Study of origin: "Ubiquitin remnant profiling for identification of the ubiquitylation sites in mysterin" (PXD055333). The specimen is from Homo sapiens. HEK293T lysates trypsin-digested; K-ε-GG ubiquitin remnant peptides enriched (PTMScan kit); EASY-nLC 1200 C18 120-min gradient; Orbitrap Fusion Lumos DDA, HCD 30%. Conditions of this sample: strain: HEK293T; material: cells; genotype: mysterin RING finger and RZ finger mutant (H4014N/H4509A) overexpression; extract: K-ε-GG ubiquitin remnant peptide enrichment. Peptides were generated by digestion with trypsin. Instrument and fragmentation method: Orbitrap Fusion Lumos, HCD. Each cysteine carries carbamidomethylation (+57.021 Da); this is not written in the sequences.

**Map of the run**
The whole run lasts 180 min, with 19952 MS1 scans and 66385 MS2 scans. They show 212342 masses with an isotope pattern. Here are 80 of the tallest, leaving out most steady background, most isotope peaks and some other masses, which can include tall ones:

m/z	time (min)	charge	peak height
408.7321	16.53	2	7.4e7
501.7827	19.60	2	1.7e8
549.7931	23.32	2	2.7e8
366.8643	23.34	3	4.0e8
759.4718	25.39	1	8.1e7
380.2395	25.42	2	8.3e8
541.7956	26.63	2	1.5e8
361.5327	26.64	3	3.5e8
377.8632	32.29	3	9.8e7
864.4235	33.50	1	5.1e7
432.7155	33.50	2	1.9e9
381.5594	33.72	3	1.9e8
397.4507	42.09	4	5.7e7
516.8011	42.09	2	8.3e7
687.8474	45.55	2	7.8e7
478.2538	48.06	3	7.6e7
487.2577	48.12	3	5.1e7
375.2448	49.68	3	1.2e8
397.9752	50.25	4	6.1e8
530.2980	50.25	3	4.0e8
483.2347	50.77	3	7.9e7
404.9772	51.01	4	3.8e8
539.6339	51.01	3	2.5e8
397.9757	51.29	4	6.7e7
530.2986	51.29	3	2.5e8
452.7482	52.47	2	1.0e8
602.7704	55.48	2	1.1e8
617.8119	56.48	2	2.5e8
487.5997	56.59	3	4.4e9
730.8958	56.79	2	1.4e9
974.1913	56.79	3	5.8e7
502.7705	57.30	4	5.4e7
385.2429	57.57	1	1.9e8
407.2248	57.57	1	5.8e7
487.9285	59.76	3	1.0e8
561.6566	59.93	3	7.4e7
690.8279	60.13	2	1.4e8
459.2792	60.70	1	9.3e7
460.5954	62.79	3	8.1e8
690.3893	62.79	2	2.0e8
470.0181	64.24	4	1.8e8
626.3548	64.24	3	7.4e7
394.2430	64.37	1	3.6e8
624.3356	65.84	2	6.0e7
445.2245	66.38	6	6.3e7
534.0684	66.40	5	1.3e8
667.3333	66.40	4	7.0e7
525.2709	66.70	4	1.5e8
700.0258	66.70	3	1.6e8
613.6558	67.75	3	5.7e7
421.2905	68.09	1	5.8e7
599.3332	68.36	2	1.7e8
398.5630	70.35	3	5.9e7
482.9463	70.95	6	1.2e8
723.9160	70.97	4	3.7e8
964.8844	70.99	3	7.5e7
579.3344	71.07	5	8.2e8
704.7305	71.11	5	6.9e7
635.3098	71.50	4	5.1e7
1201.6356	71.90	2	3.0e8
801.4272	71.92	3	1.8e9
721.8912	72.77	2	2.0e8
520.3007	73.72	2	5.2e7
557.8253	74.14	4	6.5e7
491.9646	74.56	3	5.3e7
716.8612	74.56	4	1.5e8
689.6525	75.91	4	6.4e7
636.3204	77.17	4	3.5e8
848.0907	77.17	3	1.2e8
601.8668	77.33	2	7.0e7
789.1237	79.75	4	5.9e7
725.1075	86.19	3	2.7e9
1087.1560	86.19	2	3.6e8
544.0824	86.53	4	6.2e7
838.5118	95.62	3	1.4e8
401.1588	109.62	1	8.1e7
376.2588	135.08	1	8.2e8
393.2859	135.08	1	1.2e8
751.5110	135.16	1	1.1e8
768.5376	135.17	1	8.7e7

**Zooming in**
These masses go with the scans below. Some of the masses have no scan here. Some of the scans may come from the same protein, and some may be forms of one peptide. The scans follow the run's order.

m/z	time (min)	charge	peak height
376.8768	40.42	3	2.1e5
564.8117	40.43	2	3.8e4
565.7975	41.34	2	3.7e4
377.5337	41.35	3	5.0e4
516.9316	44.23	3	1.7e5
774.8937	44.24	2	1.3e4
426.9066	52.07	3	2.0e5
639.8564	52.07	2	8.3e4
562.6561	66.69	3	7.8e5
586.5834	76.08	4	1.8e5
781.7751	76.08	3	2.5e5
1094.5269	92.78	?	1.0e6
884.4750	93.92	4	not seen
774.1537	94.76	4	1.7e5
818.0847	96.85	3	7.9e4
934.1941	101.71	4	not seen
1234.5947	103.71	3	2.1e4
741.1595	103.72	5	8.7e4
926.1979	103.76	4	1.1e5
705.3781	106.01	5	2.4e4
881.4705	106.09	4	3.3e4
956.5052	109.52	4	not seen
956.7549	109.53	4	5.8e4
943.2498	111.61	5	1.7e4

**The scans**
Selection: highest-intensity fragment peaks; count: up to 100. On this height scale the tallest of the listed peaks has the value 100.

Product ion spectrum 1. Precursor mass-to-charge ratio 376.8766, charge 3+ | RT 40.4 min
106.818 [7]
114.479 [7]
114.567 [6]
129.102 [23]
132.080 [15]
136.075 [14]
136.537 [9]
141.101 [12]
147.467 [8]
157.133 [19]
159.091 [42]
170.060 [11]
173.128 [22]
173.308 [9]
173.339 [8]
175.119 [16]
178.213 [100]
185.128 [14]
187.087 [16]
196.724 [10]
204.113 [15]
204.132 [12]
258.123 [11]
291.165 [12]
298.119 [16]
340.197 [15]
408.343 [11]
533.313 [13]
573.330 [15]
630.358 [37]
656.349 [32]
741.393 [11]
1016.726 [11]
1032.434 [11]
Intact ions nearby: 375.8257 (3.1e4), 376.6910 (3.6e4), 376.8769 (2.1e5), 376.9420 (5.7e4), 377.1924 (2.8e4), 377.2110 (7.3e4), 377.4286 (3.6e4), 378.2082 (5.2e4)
Candidates:
1. LAWQPK[+114.0429]SGK - 0.99
Protein: WD repeat and HMG-box DNA-binding protein 1 (WDHD1, O75717)
Fragment ions:
- 129.10: y1-H2O
- 157.13: a2
- 159.09: Imm-W
- 185.13: b2
- 204.13: y2
- 291.17: y3
- 533.31: y4
- 630.36: y5
- 741.39: y6-NH3

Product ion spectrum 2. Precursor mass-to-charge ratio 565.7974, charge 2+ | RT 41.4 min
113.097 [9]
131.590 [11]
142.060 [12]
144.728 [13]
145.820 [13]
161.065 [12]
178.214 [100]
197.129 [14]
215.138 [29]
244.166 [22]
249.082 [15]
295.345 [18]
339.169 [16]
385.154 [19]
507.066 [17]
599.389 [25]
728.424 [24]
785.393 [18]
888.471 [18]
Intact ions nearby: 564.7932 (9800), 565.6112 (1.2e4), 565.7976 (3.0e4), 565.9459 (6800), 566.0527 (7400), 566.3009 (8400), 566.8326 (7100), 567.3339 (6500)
Candidates:
1. ELCELK[+114.0429]PK - 0.98
Protein: Cysteine and histidine-rich domain-containing protein 1 (CHORDC1, Q9UHD1)
Fragment ions:
- 215.14: a2
- 244.17: y2
- 385.15: b3-H2O
- 599.39: y4
- 728.42: y5
- 888.47: y6

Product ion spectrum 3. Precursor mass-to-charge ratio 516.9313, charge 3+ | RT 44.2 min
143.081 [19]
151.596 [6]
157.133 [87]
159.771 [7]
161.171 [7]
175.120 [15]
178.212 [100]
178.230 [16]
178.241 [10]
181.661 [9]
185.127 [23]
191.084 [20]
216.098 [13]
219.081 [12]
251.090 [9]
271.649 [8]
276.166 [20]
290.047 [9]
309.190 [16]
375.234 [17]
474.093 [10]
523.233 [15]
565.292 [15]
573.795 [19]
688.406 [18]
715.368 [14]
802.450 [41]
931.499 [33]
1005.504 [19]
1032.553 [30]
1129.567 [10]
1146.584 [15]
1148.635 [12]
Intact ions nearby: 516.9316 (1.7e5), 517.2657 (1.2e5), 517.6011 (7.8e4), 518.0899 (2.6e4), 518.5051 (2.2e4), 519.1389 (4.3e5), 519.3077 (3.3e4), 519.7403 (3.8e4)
Candidates:
1. ALSMNTENAK[+114.0429]VTR - 0.99
Protein: Isoform 6 of Sodium bicarbonate cotransporter 3 (SLC4A7, Q9Y6M7-6) (or a close relative)
Fragment ions:
- 157.13: a2
- 175.12: y1
- 185.13: b2
- 191.08: int SM-CO
- 216.10: int NT
- 219.08: int SM
- 276.17: y2
- 309.19: y4(2+)
- 375.23: y3
- 565.29: y9-NH3(2+)
- 573.80: y9(2+)
- 688.41: y5
- 802.45: y6
- 931.50: y7
- 1032.55: y8
- 1129.57: y9-NH3
- 1146.58: y9

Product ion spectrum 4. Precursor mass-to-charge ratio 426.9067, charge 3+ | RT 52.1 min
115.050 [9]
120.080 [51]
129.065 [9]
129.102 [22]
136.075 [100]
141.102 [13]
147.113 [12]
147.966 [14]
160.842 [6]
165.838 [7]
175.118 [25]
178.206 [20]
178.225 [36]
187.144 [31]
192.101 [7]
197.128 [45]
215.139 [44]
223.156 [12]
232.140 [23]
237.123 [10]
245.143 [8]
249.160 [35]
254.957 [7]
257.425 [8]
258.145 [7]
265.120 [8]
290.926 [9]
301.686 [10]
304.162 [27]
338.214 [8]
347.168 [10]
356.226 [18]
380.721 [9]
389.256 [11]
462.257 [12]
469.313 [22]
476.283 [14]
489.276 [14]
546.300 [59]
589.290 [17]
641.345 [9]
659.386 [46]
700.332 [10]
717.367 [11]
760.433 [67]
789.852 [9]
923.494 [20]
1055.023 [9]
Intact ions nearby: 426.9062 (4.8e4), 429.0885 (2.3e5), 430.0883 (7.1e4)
Candidates:
1. EIIYTLK[+114.0429]ER - 0.99
Protein: Gamma-tubulin complex component 2 (TUBGCP2, Q9BSJ2)
Fragment ions:
- 136.08: Imm-Y
- 175.12: y1
- 215.14: a2
- 237.12: int YT-CO
- 265.12: int YT
- 304.16: y2
- 380.72: y5(2+)
- 462.26: y6(2+)
- 546.30: y3
- 659.39: y4
- 760.43: y5
- 923.49: y6

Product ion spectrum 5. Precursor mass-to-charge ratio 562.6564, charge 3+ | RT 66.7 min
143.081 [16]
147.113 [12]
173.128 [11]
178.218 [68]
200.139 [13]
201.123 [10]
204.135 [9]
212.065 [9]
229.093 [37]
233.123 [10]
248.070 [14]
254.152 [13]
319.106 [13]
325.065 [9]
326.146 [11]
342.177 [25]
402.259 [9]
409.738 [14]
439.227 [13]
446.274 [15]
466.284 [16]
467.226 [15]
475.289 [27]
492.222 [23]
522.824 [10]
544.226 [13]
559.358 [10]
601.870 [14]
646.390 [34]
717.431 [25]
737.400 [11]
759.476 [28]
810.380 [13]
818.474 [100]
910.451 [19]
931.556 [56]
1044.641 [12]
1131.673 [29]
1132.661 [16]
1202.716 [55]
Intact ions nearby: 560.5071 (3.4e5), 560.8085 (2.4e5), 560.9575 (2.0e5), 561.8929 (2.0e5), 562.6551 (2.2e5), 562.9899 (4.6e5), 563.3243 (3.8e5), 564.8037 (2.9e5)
Candidates:
1. AANNIASLLTK[+114.0429]SQIK - 0.99
Protein: tRNA (guanine(6)-N(2))-methyltransferase THUMP3 (THUMPD3, Q9BV44)
Fragment ions:
- 143.08: b2
- 147.11: y1
- 173.13: int SL-CO
- 201.12: int SL
- 229.09: int NN
- 342.18: int NNI
- 409.74: y6(2+)
- 466.28: y7(2+)
- 467.23: b5-NH3
- 475.29: y4
- 522.82: y8(2+)
- 601.87: y10(2+)
- 717.43: y5
- 737.40: b8-H2O
- 818.47: y6
- 931.56: y7
- 1044.64: y8
- 1131.67: y9
- 1202.72: y10

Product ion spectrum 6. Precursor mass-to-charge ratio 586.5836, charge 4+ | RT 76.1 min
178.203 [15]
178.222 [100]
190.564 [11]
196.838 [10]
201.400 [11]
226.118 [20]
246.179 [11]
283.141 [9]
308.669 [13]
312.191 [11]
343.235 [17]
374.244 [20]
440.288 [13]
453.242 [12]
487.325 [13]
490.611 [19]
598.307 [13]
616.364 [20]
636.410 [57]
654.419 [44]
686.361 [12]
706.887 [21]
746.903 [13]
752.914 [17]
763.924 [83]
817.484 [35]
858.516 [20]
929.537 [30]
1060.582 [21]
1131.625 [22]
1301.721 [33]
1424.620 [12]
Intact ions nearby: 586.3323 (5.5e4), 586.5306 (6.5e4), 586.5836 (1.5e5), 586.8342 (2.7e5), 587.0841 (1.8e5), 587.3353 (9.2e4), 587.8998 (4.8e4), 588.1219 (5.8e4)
Candidates:
1. KLTPITYPQGLAMAK[+114.0429]EIGAVK - 0.99
Protein: Ras-related C3 botulinum toxin substrate 1 (RAC1, P63000)
Fragment ions:
- 226.12: int PQ
- 246.18: y2
- 283.14: int PQG
- 312.19: int LTP
- 343.24: b3
- 374.24: y4
- 440.29: b4
- 487.33: y5
- 598.31: int PQGLAM
- 616.36: y6
- 636.41: b6-H2O
- 654.42: b6
- 706.89: y13-NH3(2+)
- 763.92: y14(2+)
- 817.48: b7
- 858.52: y7
- 929.54: y8
- 1060.58: y9
- 1131.63: y10
- 1301.72: y12

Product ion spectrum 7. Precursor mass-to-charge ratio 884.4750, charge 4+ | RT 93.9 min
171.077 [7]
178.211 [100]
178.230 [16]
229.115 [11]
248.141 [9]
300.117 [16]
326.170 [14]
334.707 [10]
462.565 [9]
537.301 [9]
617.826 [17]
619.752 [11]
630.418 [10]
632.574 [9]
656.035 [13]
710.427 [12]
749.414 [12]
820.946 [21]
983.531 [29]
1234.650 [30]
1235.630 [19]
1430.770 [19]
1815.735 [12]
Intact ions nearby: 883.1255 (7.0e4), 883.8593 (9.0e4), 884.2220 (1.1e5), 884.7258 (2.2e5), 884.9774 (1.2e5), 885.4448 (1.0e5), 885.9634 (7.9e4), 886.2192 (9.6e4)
Candidates: no confident match

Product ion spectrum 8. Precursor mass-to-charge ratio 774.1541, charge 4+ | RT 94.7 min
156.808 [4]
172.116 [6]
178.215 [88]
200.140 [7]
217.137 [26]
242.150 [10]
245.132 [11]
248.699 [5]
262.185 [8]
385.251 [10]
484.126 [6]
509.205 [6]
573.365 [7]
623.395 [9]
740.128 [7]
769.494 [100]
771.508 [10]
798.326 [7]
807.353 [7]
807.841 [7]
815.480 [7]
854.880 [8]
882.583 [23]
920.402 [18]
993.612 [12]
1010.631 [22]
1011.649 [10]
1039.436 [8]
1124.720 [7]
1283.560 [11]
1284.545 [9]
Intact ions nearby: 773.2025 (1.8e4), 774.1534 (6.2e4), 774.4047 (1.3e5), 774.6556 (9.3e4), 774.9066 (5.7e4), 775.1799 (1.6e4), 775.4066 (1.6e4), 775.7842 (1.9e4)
Candidates:
1. MLQDDDDTVHLPFEGGSLLQIPVK[+114.0429]ALK - 0.60
Protein: Isoform 6 of Sodium bicarbonate cotransporter 3 (SLC4A7, Q9Y6M7-6) (or a close relative), if the peptide is right
Fragment ions:
- 217.14: a2
- 242.15: int LQ
- 245.13: b2
- 385.25: y6(2+)
- 573.37: y4
- 769.49: y6
- 882.58: y7
- 920.40: b17-H2O(2+)
- 993.61: y8-NH3
- 1010.63: y8
- 1283.56: b11

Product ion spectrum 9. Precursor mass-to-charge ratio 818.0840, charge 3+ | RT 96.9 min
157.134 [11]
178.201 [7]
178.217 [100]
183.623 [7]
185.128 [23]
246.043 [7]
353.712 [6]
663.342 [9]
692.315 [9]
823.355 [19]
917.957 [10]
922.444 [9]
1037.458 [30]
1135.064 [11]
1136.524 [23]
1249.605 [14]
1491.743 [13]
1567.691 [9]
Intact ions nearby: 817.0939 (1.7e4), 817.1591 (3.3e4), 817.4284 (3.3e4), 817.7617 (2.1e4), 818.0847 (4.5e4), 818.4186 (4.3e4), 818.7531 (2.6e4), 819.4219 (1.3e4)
Candidates:
1. IAAGSSDFLVK[+114.0429]IVDVMDSSQQK - 0.90
Protein: WD repeat and HMG-box DNA-binding protein 1 (WDHD1, O75717)
Fragment ions:
- 157.13: a2
- 185.13: b2
- 692.32: y6
- 823.36: y7
- 1037.46: y9
- 1136.52: y10
- 1249.61: y11
- 1491.74: y12

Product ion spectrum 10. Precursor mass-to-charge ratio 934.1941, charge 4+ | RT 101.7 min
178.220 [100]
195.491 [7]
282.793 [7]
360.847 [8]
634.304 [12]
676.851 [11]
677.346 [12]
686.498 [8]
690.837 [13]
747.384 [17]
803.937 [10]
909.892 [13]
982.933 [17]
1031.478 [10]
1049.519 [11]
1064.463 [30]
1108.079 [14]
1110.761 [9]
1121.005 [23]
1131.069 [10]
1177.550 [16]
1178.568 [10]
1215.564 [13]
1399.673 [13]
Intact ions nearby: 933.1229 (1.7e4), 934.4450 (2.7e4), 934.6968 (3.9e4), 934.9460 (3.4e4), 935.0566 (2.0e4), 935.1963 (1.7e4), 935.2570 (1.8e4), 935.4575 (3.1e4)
Candidates:
1. KTDKDYLGQW[+31.9898]LLIYFGFTHCPDVCPEELEK - 0.35
Protein: Protein SCO1 homolog, mitochondrial (SCO1, O75880), if the peptide is right
Fragment ions:
- 634.30: b10(2+)
- 690.84: b11(2+)
- 747.38: b12(2+)
- 803.94: b13(2+)
- 982.93: y16(2+)
- 1049.52: b9
- 1064.46: y17(2+)
- 1121.01: y18(2+)
- 1177.55: y19(2+)
- 1215.56: y10

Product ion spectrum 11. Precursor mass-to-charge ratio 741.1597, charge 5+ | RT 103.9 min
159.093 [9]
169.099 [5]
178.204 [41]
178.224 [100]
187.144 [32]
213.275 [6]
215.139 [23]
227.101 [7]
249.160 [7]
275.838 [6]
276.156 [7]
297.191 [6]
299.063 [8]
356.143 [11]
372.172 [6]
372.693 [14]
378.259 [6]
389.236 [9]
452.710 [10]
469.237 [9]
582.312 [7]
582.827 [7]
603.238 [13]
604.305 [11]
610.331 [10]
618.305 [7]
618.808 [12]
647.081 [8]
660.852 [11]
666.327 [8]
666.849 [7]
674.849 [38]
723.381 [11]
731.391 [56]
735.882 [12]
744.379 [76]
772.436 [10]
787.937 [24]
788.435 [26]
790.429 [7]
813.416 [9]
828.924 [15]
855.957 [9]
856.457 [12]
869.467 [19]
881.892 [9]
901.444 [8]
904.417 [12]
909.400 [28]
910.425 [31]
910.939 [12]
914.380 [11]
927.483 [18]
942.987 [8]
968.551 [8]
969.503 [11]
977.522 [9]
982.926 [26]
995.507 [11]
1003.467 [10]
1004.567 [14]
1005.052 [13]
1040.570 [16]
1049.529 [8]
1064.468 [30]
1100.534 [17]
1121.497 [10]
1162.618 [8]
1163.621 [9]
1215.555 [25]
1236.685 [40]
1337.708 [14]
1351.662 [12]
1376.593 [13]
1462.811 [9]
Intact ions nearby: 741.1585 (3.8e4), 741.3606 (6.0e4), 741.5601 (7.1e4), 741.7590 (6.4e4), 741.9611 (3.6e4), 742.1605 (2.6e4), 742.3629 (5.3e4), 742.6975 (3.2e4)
Candidates:
1. KTDKDYLGQWLLIYFGFTHCPDVCPEELEK - 0.90
Protein: Protein SCO1 homolog, mitochondrial (SCO1, O75880)
Fragment ions:
- 159.09: Imm-W
- 276.16: y2
- 356.14: int PEE
- 372.69: y6(2+)
- 389.24: y3
- 452.71: y7(2+)
- 618.31: b10(2+)
- 666.33: b11-NH3(2+)
- 674.85: b11(2+)
- 731.39: b12(2+)
- 744.38: y6
- 787.94: b13(2+)
- 788.44: b13(2+) M+1
- 869.47: b14(2+)
- 904.42: y7
- 909.40: y15(2+)
- 942.99: b15(2+)
- 982.93: y16(2+)
- 1003.47: y8
- 1049.53: b9
- 1064.47: y17(2+)
- 1215.56: y10

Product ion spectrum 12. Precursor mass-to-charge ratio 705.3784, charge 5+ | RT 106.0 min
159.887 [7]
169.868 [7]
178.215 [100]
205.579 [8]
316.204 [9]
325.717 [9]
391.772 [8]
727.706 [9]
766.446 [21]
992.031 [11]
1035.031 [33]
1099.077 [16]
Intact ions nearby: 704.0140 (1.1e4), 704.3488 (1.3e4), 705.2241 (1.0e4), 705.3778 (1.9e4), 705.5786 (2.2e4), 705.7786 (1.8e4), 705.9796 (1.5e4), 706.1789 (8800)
Candidates:
1. K[+114.0429]VVDPIVSNFLQSFETAIEHNKEVEPLLGR - 0.60
Protein: DNA-directed RNA polymerase III subunit RPC1 (POLR3A, O14802), if the peptide is right
Fragment ions:
- 766.45: b6
- 1035.03: y18(2+)
- 1099.08: y19(2+)

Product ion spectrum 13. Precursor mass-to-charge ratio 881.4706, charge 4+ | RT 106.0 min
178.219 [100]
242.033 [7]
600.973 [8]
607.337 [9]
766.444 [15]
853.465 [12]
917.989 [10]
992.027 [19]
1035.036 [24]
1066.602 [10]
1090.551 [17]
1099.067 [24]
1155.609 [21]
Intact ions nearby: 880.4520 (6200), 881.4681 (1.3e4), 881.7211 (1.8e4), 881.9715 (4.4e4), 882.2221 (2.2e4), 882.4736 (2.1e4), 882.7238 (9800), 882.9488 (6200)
Candidates:
1. K[+114.0429]VVDPIVSNFLQSFETAIEHNKEVEPLLGR - 0.60
Protein: DNA-directed RNA polymerase III subunit RPC1 (POLR3A, O14802), if the peptide is right
Fragment ions:
- 607.34: b10(2+)
- 766.44: b6
- 853.47: y15(2+)
- 917.99: y16(2+)
- 1035.04: y18(2+)
- 1066.60: b9
- 1090.55: y19-NH3(2+)
- 1099.07: y19(2+)
- 1155.61: y20(2+)

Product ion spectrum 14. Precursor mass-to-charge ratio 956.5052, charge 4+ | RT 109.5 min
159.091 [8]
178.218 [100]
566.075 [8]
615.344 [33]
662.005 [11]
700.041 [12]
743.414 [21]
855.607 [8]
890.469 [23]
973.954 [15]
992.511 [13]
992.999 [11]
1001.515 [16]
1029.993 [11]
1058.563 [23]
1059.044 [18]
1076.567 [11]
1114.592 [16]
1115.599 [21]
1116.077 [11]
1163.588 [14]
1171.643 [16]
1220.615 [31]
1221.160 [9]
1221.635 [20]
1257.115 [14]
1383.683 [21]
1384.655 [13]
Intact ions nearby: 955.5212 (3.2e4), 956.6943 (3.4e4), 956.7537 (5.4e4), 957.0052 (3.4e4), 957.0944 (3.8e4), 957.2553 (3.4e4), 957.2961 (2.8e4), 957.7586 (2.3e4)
Candidates:
1. STPKPIPILAAGFCSDKMSLLLVYGSWFQPTIER - 0.90
Protein: WD repeat-containing protein 43 (WDR43, Q15061)
Fragment ions:
- 159.09: Imm-W
- 615.34: y5
- 743.41: y6
- 890.47: y7
- 992.51: b19-H2O(2+)
- 993.00: b19-NH3(2+)
- 1001.52: b19(2+)
- 1058.56: y8-H2O
- 1076.57: y8
- 1114.59: b21(2+)
- 1163.59: y9
- 1220.62: y10
- 1257.12: y21-NH3(2+)
- 1383.68: y11

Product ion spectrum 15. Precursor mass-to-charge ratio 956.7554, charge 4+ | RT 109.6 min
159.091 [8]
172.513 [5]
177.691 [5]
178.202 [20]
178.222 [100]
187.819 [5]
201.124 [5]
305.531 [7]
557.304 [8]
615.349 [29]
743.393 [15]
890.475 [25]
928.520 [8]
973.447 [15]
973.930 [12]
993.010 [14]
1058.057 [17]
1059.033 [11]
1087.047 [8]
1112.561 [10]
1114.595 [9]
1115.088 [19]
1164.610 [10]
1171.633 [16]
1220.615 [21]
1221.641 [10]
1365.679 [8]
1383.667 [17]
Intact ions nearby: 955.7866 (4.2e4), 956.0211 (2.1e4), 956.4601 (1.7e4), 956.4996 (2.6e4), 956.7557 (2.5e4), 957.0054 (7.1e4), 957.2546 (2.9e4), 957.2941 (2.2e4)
Candidates:
1. STPKPIPILAAGFCSDKMSLLLVYGSWFQPTIER picked at isotope +1 - 0.60
Protein: WD repeat-containing protein 43 (WDR43, Q15061), if the peptide is right
Fragment ions:
- 159.09: Imm-W
- 615.35: y5
- 890.48: y7
- 993.01: b19-NH3(2+)
- 1058.06: b20(2+)
- 1114.60: b21(2+)
- 1115.09: b21(2+) M+1
- 1220.62: y10
- 1365.68: y11-H2O
- 1383.67: y11

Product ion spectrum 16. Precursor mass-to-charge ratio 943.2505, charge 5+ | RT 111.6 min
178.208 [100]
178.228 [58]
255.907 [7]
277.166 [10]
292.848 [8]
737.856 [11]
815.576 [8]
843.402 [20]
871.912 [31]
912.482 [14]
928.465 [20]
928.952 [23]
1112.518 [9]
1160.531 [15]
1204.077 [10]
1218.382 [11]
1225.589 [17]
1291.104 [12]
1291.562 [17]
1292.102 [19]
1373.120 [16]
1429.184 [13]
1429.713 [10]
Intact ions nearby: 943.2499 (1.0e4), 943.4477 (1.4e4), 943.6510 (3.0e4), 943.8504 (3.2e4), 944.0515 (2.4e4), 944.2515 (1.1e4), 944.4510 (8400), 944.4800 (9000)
Candidates:
1. VYYSPGPKDEDEDYIVDHTIIMYLIGPDGEFLDYFGQNKR - 0.60
Protein: Protein SCO1 homolog, mitochondrial (SCO1, O75880), if the peptide is right
Fragment ions:
- 843.40: y14(2+)
- 871.91: y15(2+)
- 912.48: y7
- 928.47: y16(2+)
- 1112.52: b19(2+)
- 1160.53: b20-NH3(2+)
- 1225.59: b21(2+)
- 1291.10: b22(2+)
- 1429.18: b24(2+)
- 1429.71: y37(3+)

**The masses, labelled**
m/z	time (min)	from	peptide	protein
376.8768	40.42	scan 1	LAWQPK[+114.0429]SGK	WDHD1
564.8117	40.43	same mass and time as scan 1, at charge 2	LAWQPK[+114.0429]SGK	WDHD1
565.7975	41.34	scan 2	ELCELK[+114.0429]PK	CHORDC1
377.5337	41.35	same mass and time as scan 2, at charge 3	ELCELK[+114.0429]PK	CHORDC1
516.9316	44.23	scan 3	ALSMNTENAK[+114.0429]VTR	SLC4A7 (or a close relative)
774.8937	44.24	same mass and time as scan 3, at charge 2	ALSMNTENAK[+114.0429]VTR	SLC4A7 (or a close relative)
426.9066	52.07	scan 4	EIIYTLK[+114.0429]ER	TUBGCP2
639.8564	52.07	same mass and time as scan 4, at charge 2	EIIYTLK[+114.0429]ER	TUBGCP2
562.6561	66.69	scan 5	AANNIASLLTK[+114.0429]SQIK	THUMPD3
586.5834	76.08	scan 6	KLTPITYPQGLAMAK[+114.0429]EIGAVK	RAC1
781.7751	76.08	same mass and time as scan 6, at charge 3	KLTPITYPQGLAMAK[+114.0429]EIGAVK	RAC1
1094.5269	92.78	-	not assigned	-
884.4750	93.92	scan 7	not assigned	-
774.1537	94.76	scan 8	MLQDDDDTVHLPFEGGSLLQIPVK[+114.0429]ALK (uncertain)	SLC4A7 (or a close relative), if the peptide is right
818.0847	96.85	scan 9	IAAGSSDFLVK[+114.0429]IVDVMDSSQQK	WDHD1
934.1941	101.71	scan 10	KTDKDYLGQW[+31.9898]LLIYFGFTHCPDVCPEELEK (only a guess)	SCO1, if the peptide is right
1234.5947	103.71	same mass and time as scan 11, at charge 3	KTDKDYLGQWLLIYFGFTHCPDVCPEELEK	SCO1
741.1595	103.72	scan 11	KTDKDYLGQWLLIYFGFTHCPDVCPEELEK	SCO1
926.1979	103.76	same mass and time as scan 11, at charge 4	KTDKDYLGQWLLIYFGFTHCPDVCPEELEK	SCO1
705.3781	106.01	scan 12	K[+114.0429]VVDPIVSNFLQSFETAIEHNKEVEPLLGR (uncertain)	POLR3A, if the peptide is right
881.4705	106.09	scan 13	K[+114.0429]VVDPIVSNFLQSFETAIEHNKEVEPLLGR (uncertain)	POLR3A, if the peptide is right
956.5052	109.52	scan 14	STPKPIPILAAGFCSDKMSLLLVYGSWFQPTIER	WDR43
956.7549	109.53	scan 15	STPKPIPILAAGFCSDKMSLLLVYGSWFQPTIER picked at isotope +1 (uncertain)	WDR43, if the peptide is right
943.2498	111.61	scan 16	VYYSPGPKDEDEDYIVDHTIIMYLIGPDGEFLDYFGQNKR (uncertain)	SCO1, if the peptide is right

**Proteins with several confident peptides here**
- Scans 1 and 9: 2 peptides of WD repeat and HMG-box DNA-binding protein 1 (WDHD1, O75717). These scans cover residues 109-130 and 192-200 of its 1129 residues.